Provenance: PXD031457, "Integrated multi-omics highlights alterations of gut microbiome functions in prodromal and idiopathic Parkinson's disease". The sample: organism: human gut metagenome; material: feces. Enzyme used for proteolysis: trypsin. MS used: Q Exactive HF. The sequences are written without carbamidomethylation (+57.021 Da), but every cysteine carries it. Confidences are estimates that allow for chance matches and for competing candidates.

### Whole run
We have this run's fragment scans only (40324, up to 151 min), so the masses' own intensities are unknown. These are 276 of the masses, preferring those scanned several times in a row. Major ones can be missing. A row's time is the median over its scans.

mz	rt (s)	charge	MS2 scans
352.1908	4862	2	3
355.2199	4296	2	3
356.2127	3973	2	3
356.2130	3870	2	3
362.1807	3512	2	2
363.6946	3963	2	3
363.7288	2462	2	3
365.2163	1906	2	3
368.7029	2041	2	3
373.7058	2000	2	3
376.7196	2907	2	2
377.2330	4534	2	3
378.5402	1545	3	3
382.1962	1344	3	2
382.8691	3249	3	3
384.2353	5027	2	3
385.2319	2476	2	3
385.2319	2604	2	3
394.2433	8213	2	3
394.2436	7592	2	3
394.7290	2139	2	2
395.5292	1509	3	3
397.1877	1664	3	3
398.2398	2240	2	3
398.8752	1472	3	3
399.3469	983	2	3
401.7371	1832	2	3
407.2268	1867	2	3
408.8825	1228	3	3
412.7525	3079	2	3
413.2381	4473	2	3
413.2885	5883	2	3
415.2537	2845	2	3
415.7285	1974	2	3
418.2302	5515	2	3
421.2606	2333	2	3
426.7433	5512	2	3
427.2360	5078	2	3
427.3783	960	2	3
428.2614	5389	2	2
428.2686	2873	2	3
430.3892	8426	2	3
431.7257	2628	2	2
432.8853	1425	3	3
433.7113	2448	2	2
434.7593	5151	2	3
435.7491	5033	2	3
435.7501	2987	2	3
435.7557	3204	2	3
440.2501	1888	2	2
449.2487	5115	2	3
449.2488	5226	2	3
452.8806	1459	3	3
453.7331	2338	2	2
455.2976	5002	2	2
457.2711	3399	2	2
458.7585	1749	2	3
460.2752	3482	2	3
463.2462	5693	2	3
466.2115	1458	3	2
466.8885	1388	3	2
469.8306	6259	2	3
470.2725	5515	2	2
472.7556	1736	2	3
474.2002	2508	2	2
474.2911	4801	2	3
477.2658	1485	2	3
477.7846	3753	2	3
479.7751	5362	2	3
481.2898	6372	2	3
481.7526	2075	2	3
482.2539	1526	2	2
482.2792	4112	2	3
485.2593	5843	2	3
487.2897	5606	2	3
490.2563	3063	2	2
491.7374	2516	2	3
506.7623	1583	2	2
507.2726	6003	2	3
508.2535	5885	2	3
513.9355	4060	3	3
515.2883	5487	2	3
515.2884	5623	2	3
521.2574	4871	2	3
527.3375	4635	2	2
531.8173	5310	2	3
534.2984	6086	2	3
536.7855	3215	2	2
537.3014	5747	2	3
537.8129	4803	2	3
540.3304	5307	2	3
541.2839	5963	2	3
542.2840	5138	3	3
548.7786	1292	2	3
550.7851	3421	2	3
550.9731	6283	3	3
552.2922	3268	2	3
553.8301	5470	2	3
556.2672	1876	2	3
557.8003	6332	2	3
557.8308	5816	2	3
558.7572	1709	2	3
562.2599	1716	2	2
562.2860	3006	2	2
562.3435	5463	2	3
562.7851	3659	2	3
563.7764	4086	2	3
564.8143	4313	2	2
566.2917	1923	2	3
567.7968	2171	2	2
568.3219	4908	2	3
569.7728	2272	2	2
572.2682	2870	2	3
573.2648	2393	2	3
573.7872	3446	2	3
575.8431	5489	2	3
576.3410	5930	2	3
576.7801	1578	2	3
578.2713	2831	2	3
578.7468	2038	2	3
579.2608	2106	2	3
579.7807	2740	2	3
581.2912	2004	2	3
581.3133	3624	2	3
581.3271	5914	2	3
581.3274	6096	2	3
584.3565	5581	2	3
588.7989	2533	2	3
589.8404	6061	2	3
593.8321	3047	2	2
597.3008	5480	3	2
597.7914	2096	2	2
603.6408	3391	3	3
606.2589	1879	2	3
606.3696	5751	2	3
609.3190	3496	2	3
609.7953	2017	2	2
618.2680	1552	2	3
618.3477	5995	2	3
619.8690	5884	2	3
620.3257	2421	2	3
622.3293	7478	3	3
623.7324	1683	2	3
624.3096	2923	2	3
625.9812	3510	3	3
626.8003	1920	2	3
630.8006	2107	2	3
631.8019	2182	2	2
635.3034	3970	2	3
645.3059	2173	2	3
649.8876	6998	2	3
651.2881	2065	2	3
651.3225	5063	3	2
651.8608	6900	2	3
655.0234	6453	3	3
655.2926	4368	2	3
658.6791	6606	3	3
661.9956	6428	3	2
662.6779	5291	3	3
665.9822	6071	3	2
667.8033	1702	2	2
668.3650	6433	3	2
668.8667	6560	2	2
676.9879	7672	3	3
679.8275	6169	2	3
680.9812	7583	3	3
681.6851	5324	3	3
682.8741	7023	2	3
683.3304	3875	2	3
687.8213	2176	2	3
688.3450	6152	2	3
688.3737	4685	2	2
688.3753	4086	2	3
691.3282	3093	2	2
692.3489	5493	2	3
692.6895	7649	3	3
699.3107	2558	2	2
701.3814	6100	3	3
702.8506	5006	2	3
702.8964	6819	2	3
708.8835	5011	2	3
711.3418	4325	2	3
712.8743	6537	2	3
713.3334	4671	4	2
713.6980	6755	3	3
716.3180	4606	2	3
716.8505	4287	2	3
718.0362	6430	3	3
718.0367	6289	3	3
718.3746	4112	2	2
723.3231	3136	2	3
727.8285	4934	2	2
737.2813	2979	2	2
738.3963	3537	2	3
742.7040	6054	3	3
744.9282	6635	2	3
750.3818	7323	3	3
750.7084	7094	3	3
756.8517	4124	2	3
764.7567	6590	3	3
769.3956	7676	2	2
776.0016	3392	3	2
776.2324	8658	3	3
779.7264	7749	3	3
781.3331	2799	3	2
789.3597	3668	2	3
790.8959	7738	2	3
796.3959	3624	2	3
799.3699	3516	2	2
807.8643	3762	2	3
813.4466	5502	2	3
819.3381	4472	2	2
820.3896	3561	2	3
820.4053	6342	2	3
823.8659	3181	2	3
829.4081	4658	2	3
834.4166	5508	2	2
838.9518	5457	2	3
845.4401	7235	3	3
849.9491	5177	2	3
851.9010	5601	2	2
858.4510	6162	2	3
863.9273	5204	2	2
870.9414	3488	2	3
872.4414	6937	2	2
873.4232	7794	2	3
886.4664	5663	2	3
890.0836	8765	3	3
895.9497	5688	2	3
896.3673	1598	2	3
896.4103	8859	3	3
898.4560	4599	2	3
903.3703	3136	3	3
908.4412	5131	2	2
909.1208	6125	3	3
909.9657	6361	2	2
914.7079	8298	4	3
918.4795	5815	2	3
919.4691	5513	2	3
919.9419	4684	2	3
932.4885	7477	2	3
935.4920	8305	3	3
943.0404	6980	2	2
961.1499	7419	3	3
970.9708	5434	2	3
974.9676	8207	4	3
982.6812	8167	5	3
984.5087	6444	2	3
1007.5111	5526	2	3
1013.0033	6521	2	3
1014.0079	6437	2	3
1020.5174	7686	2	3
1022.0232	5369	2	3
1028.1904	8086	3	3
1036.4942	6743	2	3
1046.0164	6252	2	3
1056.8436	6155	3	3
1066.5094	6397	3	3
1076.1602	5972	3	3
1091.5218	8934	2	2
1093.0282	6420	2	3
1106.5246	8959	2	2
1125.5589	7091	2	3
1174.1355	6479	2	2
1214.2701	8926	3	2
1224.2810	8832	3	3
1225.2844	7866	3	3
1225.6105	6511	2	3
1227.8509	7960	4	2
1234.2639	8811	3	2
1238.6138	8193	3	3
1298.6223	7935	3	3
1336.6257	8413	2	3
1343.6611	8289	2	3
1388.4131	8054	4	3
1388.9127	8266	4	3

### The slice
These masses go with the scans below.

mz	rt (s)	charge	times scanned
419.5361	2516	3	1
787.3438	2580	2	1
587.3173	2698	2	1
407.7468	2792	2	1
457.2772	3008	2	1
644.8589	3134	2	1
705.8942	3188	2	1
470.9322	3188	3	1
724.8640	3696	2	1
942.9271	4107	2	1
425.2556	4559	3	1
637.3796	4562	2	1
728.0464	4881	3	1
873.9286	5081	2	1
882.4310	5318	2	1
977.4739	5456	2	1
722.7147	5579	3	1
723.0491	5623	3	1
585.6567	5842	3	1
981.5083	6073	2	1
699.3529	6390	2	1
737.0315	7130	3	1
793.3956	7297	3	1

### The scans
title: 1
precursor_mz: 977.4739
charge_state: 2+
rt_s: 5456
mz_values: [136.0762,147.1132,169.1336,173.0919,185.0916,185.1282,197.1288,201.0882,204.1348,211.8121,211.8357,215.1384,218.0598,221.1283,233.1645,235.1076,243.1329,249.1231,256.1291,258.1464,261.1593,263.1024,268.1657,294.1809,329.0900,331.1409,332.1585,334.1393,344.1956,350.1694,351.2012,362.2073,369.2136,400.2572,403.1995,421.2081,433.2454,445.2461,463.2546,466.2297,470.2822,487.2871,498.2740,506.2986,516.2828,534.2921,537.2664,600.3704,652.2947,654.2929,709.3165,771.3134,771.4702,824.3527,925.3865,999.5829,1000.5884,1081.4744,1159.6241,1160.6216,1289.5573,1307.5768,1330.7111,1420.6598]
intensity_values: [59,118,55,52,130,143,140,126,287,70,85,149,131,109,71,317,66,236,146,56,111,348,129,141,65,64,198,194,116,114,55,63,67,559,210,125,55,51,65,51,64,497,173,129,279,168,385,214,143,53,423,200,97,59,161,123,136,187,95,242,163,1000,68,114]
Top hit: IATTFIPEGVTDGN[Deamidated]GGEFK 99%
Fragment matches:
147.11	y1+
185.13	b2+
258.15	internal GVT
268.17	b3-H2O+
294.18	y2+
332.16	internal TTF-H2O
334.14	internal GEF
344.20	internal TFI-H2O
350.17	internal TTF
362.21	internal TFI
369.21	b4-H2O+
421.21	internal ATTF
463.25	internal TTFI
506.30	a5+
516.28	b5-H2O+
534.29	b5+
537.27	y5+
652.29	y6+
654.29	y13++
709.32	y7+
925.39	y9+
1081.47	y11+
1289.56	y13-H2O+
1307.58	y13+
1420.66	y14+

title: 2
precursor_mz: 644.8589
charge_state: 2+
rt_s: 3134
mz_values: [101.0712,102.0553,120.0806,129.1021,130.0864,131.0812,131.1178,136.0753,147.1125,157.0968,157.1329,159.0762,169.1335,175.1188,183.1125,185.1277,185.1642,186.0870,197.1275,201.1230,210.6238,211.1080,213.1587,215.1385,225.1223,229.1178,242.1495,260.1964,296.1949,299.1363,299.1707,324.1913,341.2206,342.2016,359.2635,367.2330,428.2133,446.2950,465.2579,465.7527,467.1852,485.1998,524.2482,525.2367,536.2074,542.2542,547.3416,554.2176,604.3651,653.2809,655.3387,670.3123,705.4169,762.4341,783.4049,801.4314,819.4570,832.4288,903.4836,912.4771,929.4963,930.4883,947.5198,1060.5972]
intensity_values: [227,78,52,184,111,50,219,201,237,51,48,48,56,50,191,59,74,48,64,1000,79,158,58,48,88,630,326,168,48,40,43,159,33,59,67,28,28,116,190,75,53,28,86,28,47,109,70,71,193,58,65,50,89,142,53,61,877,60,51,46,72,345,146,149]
Top hit: EVLQGGTGTSVIK 99%
Fragment matches:
101.07	imm(Q)
102.06	a1+
129.10	y1-H2O+
130.09	y1-NH3+
131.08	internal GT-CO
147.11	y1+
159.08	internal GT
185.16	internal VL-CO
186.09	internal QG
201.12	a2+
211.11	b2-H2O+
213.16	internal VL
229.12	b2+
242.15	internal LQ
260.20	y2+
299.17	internal LQG
324.19	b3-H2O+
341.22	internal VLQ
342.20	b3+
359.26	y3+
446.30	y4+
465.26	y10-H2O++
465.75	y10-H2O++ M+1
547.34	y5+
604.37	y6+
705.42	y7+
762.43	y8+
819.46	y9+
929.50	y10-H2O+
947.52	y10+
1060.60	y11+

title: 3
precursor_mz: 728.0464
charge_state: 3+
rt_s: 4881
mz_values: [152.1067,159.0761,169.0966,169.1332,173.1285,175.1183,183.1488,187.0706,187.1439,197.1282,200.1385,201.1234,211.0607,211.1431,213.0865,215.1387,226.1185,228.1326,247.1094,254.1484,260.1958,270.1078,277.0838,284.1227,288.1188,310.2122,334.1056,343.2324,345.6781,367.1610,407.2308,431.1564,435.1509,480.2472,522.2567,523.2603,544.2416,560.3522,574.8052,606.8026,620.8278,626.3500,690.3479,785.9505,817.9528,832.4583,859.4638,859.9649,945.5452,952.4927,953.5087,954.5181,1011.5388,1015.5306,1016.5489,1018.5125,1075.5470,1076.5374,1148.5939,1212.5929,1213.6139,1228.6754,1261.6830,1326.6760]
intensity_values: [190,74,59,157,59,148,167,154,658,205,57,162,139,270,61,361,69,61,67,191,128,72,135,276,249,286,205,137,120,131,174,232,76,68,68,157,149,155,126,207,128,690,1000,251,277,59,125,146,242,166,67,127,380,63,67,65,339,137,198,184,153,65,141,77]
Top hit: LTGEM[Oxidation]PLVLHGGTGIPADM[Oxidation]IK 90%
Fragment matches:
187.14	a2+
197.13	b2-H2O+
215.14	b2+
254.15	b3-H2O+
260.20	y2+
270.11	internal TGE-H2O
284.12	internal PAD
288.12	internal TGE
310.21	internal PLV
334.11	internal GEM[Oxidation]
343.23	y3-CH4SO+
345.68	y6++
407.23	y3+
431.16	internal GEM[Oxidation]P
435.15	internal TGEM[Oxidation]
522.26	y4+
544.24	internal PADM[Oxidation]I
560.35	internal PLVLH
574.81	y12-CH4SO++
606.80	y12++
626.35	y6-CH4SO+
690.35	y6+
785.95	y16-CH4SO++
817.95	y16++
954.52	y10-CH4SO+
1011.54	y11-CH4SO+
1018.51	y10+
1075.55	y11+
1076.54	y11+ M+1
1148.59	y12-CH4SO+
1212.59	y12+
1213.61	y12+ M+1
1261.68	y13-CH4SO+

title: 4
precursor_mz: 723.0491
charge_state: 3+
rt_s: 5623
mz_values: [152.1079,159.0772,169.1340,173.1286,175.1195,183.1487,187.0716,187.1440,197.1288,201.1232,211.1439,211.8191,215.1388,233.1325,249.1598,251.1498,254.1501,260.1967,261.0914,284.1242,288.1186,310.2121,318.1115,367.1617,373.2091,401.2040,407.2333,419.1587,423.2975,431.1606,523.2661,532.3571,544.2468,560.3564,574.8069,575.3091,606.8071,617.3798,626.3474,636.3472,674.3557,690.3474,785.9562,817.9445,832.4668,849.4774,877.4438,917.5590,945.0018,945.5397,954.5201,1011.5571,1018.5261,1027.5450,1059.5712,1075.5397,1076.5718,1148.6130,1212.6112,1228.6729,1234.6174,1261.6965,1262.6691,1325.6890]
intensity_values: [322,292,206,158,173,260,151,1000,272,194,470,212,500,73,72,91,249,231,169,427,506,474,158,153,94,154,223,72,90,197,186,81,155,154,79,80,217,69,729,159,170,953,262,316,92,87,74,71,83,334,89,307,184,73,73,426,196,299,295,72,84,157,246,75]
Top hit: LTGEMPLVLHGGTGIPADM[Oxidation]IK with an M+1 precursor 99%
Fragment matches:
187.14	a2+
197.13	b2-H2O+
215.14	b2+
254.15	b3-H2O+
260.20	y2+
284.12	internal PAD
288.12	internal TGE
310.21	internal PLV
318.11	internal GEM
373.21	a4+
401.20	b4+
407.23	y3+
419.16	internal TGEM
423.30	internal PLVL
431.16	internal PADM[Oxidation]
544.25	internal PADM[Oxidation]I
560.36	internal PLVLH
574.81	b11++
575.31	b11++ M+1
606.81	y12++
617.38	internal PLVLHG
626.35	y6-CH4SO+
690.35	y6+
785.96	y16-CH4SO++
817.94	y16++
954.52	b9+
1011.56	y11-CH4SO+
1018.53	y10+
1075.54	y11+
1148.61	b11+
1212.61	y12+
1261.70	y13-CH4SO+
1325.69	y13+

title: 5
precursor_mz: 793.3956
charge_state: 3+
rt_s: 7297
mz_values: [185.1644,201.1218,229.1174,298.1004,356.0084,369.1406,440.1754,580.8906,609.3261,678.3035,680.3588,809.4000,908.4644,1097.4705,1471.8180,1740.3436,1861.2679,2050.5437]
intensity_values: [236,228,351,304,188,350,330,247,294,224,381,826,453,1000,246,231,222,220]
Top hit: [Gln->pyro-Glu]-QADAAADDKIDLFLVEADYALK 90%
Fragment matches:
201.12	internal ID-CO
229.12	internal ID
298.10	b3+
369.14	b4+
440.18	b5+
609.33	y5+
680.36	y6+
809.40	y7+
908.46	y8+
1097.47	b11+

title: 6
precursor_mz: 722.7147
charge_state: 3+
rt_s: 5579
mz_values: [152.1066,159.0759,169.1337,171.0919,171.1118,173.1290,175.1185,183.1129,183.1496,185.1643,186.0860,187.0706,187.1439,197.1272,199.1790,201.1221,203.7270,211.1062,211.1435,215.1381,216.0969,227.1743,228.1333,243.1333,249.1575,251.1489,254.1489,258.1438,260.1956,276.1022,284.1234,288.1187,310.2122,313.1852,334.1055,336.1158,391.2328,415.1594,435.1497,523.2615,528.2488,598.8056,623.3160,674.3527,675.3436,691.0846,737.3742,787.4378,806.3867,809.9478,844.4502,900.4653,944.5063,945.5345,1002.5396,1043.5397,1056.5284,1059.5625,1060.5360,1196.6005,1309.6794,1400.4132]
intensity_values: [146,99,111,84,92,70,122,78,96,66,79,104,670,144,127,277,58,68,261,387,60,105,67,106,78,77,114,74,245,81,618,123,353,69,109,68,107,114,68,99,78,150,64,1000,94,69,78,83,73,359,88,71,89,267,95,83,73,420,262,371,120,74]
Against scan 3, this peptide measures about 16.00 Da lighter. Recurring here: scan 3's b2+ and y2+. Shifted by that mass: that scan's y3+ to 391.23, y6+ to 674.35, y10+ to 1002.54, y11+ to 1059.56, y12+ to 1196.60.
Top hit: LTGEM[Oxidation]PLVLHGGTGIPADMIK 99%
Fragment matches:
159.08	internal TG
171.11	internal GI
183.15	internal PL-CO
187.07	internal GE
187.14	a2+
197.13	b2-H2O+
211.14	internal PL
215.14	b2+
216.10	internal GGT
251.15	internal LH
254.15	b3-H2O+
260.20	y2+
284.12	internal PAD
288.12	internal TGE
310.21	internal PLV
334.11	internal GEM[Oxidation]
391.23	y3+
415.16	internal PADM
435.15	internal TGEM[Oxidation]
528.25	internal PADMI
598.81	y12++
674.35	y6+
787.44	y7+
809.95	y16++
844.45	y8+
1002.54	y10+
1059.56	y11+
1196.60	y12+
1309.68	y13+

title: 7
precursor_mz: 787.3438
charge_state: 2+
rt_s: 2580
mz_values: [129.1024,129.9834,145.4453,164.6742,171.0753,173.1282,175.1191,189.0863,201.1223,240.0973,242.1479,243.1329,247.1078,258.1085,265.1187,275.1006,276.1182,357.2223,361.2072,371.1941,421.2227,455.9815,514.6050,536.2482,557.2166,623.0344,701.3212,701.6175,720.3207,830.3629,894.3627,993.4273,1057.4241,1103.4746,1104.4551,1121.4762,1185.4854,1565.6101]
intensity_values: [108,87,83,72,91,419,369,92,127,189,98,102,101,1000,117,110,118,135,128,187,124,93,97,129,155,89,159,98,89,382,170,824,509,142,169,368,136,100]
Top hit: TSSIQYENDDVM[Oxidation]R 99%
Fragment matches:
171.08	b2-H2O+
175.12	y1+
189.09	b2+
258.11	b3-H2O+
276.12	b3+
357.22	y3-CH4SO+
371.19	b4-H2O+
421.22	y3+
536.25	y4+
701.32	y6-CH4SO+
830.36	y7-CH4SO+
894.36	y7+
993.43	y8-CH4SO+
1057.42	y8+
1121.48	y9-CH4SO+
1185.49	y9+

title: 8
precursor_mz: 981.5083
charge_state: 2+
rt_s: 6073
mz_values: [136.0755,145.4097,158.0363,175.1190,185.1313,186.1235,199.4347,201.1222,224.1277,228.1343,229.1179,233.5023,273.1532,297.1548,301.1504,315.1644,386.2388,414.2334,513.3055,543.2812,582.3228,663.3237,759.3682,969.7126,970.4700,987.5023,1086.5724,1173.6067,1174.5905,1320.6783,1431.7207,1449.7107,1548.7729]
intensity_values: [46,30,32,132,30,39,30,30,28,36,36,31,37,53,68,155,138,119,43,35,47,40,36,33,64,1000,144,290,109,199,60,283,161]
Top hit: LSNVVEFSVPLNGCGTIR 99%
Fragment matches:
175.12	y1+
201.12	b2+
228.13	internal LN
229.12	internal VE
297.15	b3-H2O+
301.15	internal SNV
315.16	b3+
386.24	a4+
414.23	b4+
513.31	b5+
663.32	y6+
759.37	y7-H2O+
970.47	y9-NH3+
987.50	y9+
1086.57	y10+
1173.61	y11+
1174.59	y11+ M+1
1320.68	y12+
1431.72	y13-H2O+
1449.71	y13+
1548.77	y14+

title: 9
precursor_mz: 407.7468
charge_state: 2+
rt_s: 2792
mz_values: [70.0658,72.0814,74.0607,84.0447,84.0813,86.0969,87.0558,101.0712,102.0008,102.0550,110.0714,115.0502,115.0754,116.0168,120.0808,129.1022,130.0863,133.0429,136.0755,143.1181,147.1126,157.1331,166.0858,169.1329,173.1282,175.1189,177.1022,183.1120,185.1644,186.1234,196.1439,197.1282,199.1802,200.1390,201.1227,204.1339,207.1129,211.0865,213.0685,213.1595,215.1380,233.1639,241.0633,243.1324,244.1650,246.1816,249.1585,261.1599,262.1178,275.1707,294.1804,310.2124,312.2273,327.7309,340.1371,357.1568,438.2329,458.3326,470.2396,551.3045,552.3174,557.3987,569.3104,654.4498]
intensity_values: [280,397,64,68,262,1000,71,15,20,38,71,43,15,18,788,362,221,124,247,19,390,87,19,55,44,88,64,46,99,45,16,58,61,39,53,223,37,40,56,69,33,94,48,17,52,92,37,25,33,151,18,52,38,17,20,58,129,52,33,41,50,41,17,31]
Top hit: CPVVIVK 90%
Fragment matches:
70.07	imm(P)
72.08	imm(V)
84.08	imm(K-NH3)
86.10	imm(L/I)
129.10	y1-H2O+
130.09	y1-NH3+
133.04	a1+
147.11	y1+
169.13	internal PV-CO
185.16	internal VI-CO
197.13	internal PV
213.16	internal VI
246.18	y2+
312.23	internal VVI
327.73	y6++
357.16	b3+
458.33	y4+
551.30	b5-H2O+
557.40	y5+
569.31	b5+
654.45	y6+

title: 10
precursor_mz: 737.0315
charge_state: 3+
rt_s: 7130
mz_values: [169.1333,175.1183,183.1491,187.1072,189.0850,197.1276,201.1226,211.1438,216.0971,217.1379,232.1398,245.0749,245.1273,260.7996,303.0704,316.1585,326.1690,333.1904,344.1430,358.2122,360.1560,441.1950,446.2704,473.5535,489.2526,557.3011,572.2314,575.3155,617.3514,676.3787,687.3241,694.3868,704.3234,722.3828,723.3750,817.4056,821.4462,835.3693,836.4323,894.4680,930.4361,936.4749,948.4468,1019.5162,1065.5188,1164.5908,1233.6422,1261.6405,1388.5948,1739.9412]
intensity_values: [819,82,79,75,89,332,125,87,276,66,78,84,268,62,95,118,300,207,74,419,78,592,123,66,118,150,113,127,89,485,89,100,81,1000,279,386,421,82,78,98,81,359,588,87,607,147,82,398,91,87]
Top hit: no reliable match

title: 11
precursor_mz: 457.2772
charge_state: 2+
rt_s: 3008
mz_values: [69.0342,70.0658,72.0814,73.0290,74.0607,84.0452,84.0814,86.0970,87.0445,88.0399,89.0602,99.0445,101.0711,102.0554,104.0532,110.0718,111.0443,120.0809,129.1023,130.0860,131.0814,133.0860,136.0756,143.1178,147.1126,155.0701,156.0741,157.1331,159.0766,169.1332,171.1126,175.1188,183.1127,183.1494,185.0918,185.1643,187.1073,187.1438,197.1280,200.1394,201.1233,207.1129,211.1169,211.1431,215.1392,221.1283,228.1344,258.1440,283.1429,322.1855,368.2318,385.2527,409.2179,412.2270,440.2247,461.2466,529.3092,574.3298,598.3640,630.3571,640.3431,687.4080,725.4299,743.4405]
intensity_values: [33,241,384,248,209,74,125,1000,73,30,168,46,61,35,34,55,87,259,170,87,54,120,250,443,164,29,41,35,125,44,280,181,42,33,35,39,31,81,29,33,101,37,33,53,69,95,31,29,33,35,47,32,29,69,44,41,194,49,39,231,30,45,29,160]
Top hit: AVLTGSPIR 99%
Fragment matches:
70.07	imm(P)
72.08	imm(V)
74.06	imm(T)
86.10	imm(L/I)
131.08	internal TG-CO
143.12	a2+
159.08	internal TG
171.11	b2+
175.12	y1+
183.15	internal PI-CO
185.09	internal SP
187.14	internal LT-CO
197.13	internal LT-H2O
211.14	internal PI
215.14	internal LT
228.13	y4-NH3++
368.23	y3-NH3+
630.36	y6+
725.43	y7-H2O+
743.44	y7+

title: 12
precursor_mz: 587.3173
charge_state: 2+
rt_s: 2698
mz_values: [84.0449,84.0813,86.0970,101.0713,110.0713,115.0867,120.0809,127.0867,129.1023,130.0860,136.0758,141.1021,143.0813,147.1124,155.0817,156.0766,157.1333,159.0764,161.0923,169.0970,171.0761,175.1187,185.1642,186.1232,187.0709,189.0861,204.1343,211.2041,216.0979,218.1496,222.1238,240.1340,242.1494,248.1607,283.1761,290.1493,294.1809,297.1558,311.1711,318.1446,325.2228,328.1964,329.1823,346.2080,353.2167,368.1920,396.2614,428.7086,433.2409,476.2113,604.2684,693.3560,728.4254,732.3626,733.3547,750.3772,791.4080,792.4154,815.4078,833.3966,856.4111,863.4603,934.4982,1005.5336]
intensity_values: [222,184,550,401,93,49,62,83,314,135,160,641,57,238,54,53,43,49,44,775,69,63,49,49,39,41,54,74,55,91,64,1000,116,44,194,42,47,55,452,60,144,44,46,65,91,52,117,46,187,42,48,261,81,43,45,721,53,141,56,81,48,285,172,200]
Top hit: APAAIGPYSQAK 99%
Fragment matches:
84.04	imm(Q-NH3)
84.08	imm(K-NH3)
86.10	imm(L/I)
101.07	imm(Q)
115.09	internal AA-CO
127.09	internal GP-CO
129.10	y1-H2O+
130.09	y1-NH3+
136.08	imm(Y)
141.10	a2+
143.08	internal AA
147.11	y1+
155.08	internal GP
169.10	b2+
216.10	internal SQ
218.15	y2+
222.12	b3-H2O+
240.13	b3+
242.15	internal AIG
283.18	a4+
311.17	b4+
318.14	internal GPY
328.20	y3-H2O+
329.18	y3-NH3+
346.21	y3+
353.22	internal PAAI
433.24	y4+
476.21	internal PYSQ
693.36	y6+
732.36	y7-H2O+
733.35	y7-NH3+
750.38	y7+
863.46	y8+
934.50	y9+
1005.53	y10+

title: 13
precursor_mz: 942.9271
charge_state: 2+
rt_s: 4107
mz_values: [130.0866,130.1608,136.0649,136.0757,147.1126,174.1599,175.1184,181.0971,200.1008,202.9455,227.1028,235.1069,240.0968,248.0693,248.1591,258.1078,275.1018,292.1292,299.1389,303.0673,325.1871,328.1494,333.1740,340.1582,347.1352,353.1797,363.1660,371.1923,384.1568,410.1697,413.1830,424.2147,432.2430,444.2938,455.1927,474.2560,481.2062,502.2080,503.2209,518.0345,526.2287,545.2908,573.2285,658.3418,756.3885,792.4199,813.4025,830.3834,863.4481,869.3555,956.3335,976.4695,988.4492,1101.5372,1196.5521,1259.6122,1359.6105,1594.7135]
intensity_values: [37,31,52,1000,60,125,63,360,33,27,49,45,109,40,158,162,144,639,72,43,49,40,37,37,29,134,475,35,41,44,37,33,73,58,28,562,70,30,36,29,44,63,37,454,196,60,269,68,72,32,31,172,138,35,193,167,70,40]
Top hit: YQAYYGYYGPNAPETK 99%
Fragment matches:
130.09	y1-NH3+
136.08	imm(Y)
147.11	y1+
200.10	internal QA
227.10	internal PE
235.11	internal AY
248.16	y2+
275.10	b2-NH3+
292.13	b2+
328.15	internal PET
340.16	internal GPNA
363.17	b3+
384.16	internal YYG
455.19	internal AYYG
474.26	y4+
481.21	internal YYGP
526.23	b4+
545.29	y5+
756.39	y7+
813.40	y8+
976.47	y9+
1196.55	y11+
1359.61	y12+

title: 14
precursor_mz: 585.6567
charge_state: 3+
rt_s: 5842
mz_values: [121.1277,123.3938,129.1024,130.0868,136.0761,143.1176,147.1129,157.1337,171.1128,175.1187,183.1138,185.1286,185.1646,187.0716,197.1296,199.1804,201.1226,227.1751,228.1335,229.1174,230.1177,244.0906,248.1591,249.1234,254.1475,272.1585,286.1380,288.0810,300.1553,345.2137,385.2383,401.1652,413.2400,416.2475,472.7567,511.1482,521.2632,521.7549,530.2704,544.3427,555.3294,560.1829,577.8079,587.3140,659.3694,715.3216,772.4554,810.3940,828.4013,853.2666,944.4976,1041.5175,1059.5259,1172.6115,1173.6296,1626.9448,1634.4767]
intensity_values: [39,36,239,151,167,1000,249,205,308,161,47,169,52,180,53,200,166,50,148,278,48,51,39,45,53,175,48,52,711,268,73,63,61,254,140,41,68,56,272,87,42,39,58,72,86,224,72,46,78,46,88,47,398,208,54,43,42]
Top hit: GIIDAILDGS[Formyl]IDKAPTK 85%
Fragment matches:
129.10	y1-H2O+
130.09	y1-NH3+
143.12	a2+
147.11	y1+
157.13	internal AI-CO
171.11	b2+
185.13	internal AI
187.07	internal DA
199.18	internal II-CO
201.12	internal ID-CO
227.18	internal II
229.12	internal ID
230.12	internal ID M+1
248.16	y2+
286.14	internal LDG
288.08	internal DGS[Formyl]
300.16	internal IDA
345.21	y3+
401.17	internal LDGS[Formyl]
413.24	internal IIDA
416.25	y4+
472.76	y9++
521.26	y10-H2O++
521.75	y10-NH3++
530.27	y10++
544.34	y5+
577.81	y11-H2O++
659.37	y6+
772.46	y7+
944.50	y9+
1041.52	y10-H2O+
1059.53	y10+
1172.61	y11+
1173.63	y11+ M+1

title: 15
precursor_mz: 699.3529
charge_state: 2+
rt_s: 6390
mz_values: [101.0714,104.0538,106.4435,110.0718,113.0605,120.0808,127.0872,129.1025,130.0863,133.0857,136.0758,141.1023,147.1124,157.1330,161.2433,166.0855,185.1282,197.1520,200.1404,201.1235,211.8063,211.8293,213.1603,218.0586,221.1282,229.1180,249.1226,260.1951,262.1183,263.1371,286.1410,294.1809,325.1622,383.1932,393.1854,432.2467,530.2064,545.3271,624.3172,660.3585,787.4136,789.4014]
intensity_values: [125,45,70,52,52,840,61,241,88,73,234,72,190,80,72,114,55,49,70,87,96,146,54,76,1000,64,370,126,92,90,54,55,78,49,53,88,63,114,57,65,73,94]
Top hit: TFFNVEDLGDLK 99%
Fragment matches:
120.08	imm(F)
129.10	y1-H2O+
130.09	y1-NH3+
147.11	y1+
201.12	internal VE-CO
221.13	a2+
229.12	internal VE
249.12	b2+
260.20	y2+
262.12	internal FN
286.14	internal DLG
432.25	y4+
545.33	y5+
660.36	y6+
789.40	y7+

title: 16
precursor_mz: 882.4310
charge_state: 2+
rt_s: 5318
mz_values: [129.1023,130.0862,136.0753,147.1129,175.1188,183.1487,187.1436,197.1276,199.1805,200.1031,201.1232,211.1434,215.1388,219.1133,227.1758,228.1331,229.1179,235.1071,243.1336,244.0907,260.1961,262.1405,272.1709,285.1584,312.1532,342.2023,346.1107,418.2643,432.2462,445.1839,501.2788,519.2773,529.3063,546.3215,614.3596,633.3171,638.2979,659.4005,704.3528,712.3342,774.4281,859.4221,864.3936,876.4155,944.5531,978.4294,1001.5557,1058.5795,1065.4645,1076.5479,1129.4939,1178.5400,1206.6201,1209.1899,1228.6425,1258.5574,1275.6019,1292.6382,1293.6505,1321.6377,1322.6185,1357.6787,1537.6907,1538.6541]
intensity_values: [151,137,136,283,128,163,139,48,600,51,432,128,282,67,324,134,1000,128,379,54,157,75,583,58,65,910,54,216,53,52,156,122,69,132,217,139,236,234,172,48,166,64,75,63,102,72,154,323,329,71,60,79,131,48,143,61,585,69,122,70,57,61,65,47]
Top hit: unassigned
Some peaks fit a peptide that may have been co-isolated: VEIESM[Oxidation]GGGIDIQGTLK, charge 2, m/z 881.95; its peaks: y1+ 147.11, b2+ 229.12, y2+ 260.20, b3+ 342.20, y4+ 418.26, y5+ 546.32, y6+ 659.40, y7+ 774.43, y9+ 944.55, y10+ 1001.56, y11+ 1058.58, y13+ 1292.64

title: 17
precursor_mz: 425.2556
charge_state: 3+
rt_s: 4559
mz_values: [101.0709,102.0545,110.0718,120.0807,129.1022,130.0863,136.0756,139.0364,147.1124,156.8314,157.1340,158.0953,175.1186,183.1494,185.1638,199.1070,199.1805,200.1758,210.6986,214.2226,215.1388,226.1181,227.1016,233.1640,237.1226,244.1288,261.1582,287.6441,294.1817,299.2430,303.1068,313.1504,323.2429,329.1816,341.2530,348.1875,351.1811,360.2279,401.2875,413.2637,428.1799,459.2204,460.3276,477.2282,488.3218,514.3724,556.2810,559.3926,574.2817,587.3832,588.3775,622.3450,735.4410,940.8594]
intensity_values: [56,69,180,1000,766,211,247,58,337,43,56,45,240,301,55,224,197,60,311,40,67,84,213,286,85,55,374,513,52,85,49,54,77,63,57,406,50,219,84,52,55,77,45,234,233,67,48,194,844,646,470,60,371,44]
Top hit: KVLFVLPESNK 99%
Fragment matches:
102.05	imm(E)
120.08	imm(F)
129.10	y1-H2O+
130.09	y1-NH3+
147.11	y1+
199.11	internal PE-CO
200.18	a2+
227.10	internal PE
244.13	y2-NH3+
261.16	y2+
287.64	y5++
323.24	b3-H2O+
341.25	b3+
348.19	y3+
360.23	internal VLF
428.18	internal PESN
459.22	y4-H2O+
460.33	a4+
477.23	y4+
488.32	b4+
559.39	a5+
574.28	y5+
587.38	b5+
588.38	b5+ M+1

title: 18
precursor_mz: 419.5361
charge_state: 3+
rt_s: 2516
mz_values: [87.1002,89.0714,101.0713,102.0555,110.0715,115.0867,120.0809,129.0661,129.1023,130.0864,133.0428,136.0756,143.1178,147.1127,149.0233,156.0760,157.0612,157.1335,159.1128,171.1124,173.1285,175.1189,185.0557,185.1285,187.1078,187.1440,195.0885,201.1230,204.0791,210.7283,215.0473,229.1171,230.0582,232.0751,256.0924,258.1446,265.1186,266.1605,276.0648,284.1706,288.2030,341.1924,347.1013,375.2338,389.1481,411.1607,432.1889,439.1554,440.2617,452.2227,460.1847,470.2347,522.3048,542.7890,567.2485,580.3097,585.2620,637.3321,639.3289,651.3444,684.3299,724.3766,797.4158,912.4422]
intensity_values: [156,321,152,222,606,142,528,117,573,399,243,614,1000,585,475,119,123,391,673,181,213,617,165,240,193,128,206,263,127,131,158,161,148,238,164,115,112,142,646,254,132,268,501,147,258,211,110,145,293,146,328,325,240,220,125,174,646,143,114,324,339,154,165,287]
Top hit: IACDLVDEGHK 99%
Fragment matches:
102.06	imm(E)
110.07	imm(H)
129.10	y1-H2O+
130.09	y1-NH3+
133.04	imm(C(cam))
147.11	y1+
157.13	a2+
185.13	b2+
266.16	y2-H2O+
284.17	y2+
341.19	y3+
347.10	internal ACD
389.15	internal CDL
432.19	a4+
439.16	internal DEGH
452.22	y4-H2O+
460.18	b4+
470.23	y4+
567.25	y5-H2O+
585.26	y5+
684.33	y6+
797.42	y7+
912.44	y8+

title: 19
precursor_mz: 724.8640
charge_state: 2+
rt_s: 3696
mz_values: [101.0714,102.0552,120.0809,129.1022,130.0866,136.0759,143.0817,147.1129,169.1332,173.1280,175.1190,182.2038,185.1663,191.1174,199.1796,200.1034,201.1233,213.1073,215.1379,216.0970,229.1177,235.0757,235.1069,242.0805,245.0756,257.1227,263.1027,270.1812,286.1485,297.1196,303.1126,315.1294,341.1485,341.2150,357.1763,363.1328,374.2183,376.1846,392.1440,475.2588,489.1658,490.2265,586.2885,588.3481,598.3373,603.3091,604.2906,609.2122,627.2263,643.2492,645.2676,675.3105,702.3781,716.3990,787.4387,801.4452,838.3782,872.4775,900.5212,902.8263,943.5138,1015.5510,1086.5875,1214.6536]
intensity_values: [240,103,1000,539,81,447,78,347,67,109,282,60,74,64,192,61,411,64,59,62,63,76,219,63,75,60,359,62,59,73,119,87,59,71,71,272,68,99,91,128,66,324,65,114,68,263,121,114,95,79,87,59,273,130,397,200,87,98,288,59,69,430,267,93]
Top hit: M[Oxidation]SQADLAQLTAQR 99%
Fragment matches:
101.07	imm(Q)
175.12	y1+
235.08	b2+
286.15	y2-NH3+
315.13	internal QAD
363.13	b3+
374.22	y3+
475.26	y4+
588.35	y5+
645.27	b6-NH3+
716.40	y6+
787.44	y7+
900.52	y8+
1015.55	y9+
1086.59	y10+
1214.65	y11+

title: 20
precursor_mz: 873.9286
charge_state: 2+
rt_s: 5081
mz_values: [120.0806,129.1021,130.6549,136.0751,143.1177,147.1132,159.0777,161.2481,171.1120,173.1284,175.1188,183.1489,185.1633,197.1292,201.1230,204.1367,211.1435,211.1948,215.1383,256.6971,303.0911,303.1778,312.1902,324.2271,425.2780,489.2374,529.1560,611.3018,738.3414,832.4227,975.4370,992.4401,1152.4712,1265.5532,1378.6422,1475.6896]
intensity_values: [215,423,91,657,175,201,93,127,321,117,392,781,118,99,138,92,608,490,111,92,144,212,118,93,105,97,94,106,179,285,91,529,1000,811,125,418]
Top hit: GLTPILCCGETLEQR 99%
Fragment matches:
143.12	a2+
171.11	b2+
175.12	y1+
183.15	internal PI-CO
197.13	internal LT-H2O
211.14	internal PI
215.14	internal LT
303.18	y2+
312.19	internal LTP
324.23	internal PIL
425.28	internal LTPI
738.34	y12++
832.42	y7+
992.44	y8+
1152.47	y9+
1265.55	y10+
1378.64	y11+
1475.69	y12+

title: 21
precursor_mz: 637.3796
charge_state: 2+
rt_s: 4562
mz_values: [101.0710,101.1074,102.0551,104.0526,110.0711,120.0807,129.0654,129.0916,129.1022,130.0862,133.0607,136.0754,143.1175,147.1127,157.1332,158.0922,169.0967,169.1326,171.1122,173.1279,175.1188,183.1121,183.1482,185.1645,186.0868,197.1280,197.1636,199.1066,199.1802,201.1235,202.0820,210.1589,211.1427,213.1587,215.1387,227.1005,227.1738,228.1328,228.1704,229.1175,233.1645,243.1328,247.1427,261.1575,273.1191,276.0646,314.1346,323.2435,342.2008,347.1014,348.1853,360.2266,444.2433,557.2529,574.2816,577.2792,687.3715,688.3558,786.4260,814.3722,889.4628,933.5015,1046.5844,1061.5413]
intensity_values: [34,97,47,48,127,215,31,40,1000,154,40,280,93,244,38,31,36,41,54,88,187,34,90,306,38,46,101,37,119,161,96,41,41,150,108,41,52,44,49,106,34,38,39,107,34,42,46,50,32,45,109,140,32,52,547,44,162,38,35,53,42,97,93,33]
Same neutral mass as scan 17, at another charge and at about the same time. Recurring here: that scan's y1+, y2+, y3+ and y5+.
Top hit: KVLFVLPESNK 99%
Fragment matches:
101.11	a1+
102.06	imm(E)
120.08	imm(F)
129.10	y1-H2O+
130.09	y1-NH3+
147.11	y1+
210.16	b2-H2O+
211.14	b2-NH3+
228.17	b2+
261.16	y2+
314.13	internal PES
323.24	b3-H2O+
348.19	y3+
360.23	internal VLF
557.25	y5-NH3+
574.28	y5+
687.37	y6+
786.43	y7+
933.50	y8+
1046.58	y9+

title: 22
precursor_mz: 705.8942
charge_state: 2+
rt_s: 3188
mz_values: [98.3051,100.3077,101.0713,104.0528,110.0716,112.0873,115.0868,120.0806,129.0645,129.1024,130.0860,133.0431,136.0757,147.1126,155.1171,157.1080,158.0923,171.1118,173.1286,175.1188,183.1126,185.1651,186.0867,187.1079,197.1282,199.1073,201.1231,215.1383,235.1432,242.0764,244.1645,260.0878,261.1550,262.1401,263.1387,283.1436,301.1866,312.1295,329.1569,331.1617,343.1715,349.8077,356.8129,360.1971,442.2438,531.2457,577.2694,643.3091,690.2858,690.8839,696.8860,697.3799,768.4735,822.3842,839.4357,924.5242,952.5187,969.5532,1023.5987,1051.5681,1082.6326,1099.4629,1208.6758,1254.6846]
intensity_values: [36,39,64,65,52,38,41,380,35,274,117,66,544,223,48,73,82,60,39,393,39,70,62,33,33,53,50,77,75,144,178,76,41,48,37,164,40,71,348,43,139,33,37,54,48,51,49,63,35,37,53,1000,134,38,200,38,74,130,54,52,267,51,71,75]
Top hit: RGDINSPVLVGGAR 99%
Fragment matches:
101.07	internal GA-CO
112.09	imm(R-NH3)
129.06	internal GA
157.11	y1-H2O+
158.09	y1-NH3+
175.12	y1+
186.09	internal GGA
197.13	internal PV
312.13	b3-NH3+
329.16	b3+
343.17	y4-NH3+
360.20	y4+
442.24	b4+
643.31	b6+
696.89	prec-H2O++
697.38	prec-NH3++
768.47	y8+
839.44	b8+
924.52	a9+
952.52	b9+
969.55	y10+
1082.63	y11+
1254.68	y13+

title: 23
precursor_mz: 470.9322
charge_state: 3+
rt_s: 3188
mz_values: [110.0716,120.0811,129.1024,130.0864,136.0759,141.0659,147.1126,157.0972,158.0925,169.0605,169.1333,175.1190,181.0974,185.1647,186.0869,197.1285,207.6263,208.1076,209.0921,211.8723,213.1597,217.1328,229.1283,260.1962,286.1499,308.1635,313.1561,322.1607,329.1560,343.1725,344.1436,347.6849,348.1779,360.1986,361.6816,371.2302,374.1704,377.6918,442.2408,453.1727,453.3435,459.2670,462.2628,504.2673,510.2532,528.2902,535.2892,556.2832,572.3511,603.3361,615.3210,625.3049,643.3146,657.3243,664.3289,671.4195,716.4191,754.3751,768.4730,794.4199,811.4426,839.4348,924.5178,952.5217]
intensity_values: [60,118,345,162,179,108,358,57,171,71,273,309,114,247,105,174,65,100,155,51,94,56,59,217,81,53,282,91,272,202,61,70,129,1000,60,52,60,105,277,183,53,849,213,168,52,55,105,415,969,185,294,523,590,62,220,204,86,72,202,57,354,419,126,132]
Same neutral mass as scan 22, in a different charge state and at about the same time. Recurring here: scan 22's b3+, b4+, b6+, b8+, b9+, y1+, y4+ and y8+.
Top hit: RGDINSPVLVGGAR 99%
Fragment matches:
129.10	internal VG-CO
157.10	internal VG
158.09	y1-NH3+
169.13	internal PV-CO
175.12	y1+
185.16	internal VL-CO
186.09	internal GGA
197.13	internal PV
213.16	internal VL
229.13	y2-NH3+
286.15	y3-NH3+
313.16	b6-H2O++
322.16	b6++
329.16	b3+
343.17	y4-NH3+
360.20	y4+
361.68	b7-H2O++
442.24	b4+
459.27	y5+
528.29	a5+
556.28	b5+
572.35	y6+
615.32	a6+
625.30	b6-H2O+
643.31	b6+
671.42	y7+
768.47	y8+
811.44	a8+
839.43	b8+
924.52	a9+
952.52	b9+

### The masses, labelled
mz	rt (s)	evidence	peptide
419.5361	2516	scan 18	IACDLVDEGHK
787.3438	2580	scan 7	TSSIQYENDDVM[Oxidation]R
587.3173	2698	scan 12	APAAIGPYSQAK
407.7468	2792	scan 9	CPVVIVK
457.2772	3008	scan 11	AVLTGSPIR
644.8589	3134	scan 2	EVLQGGTGTSVIK
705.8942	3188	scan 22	RGDINSPVLVGGAR
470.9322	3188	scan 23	RGDINSPVLVGGAR
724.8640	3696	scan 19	M[Oxidation]SQADLAQLTAQR
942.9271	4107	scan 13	YQAYYGYYGPNAPETK
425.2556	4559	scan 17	KVLFVLPESNK
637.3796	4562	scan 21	KVLFVLPESNK
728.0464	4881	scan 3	LTGEM[Oxidation]PLVLHGGTGIPADM[Oxidation]IK
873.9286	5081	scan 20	GLTPILCCGETLEQR
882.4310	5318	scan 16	no label
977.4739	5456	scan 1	IATTFIPEGVTDGN[Deamidated]GGEFK
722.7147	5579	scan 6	LTGEM[Oxidation]PLVLHGGTGIPADMIK
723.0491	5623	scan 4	LTGEMPLVLHGGTGIPADM[Oxidation]IK with an M+1 precursor
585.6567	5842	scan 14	GIIDAILDGS[Formyl]IDKAPTK
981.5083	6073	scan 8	LSNVVEFSVPLNGCGTIR
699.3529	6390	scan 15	TFFNVEDLGDLK
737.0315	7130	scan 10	no label
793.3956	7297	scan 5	[Gln->pyro-Glu]-QADAAADDKIDLFLVEADYALK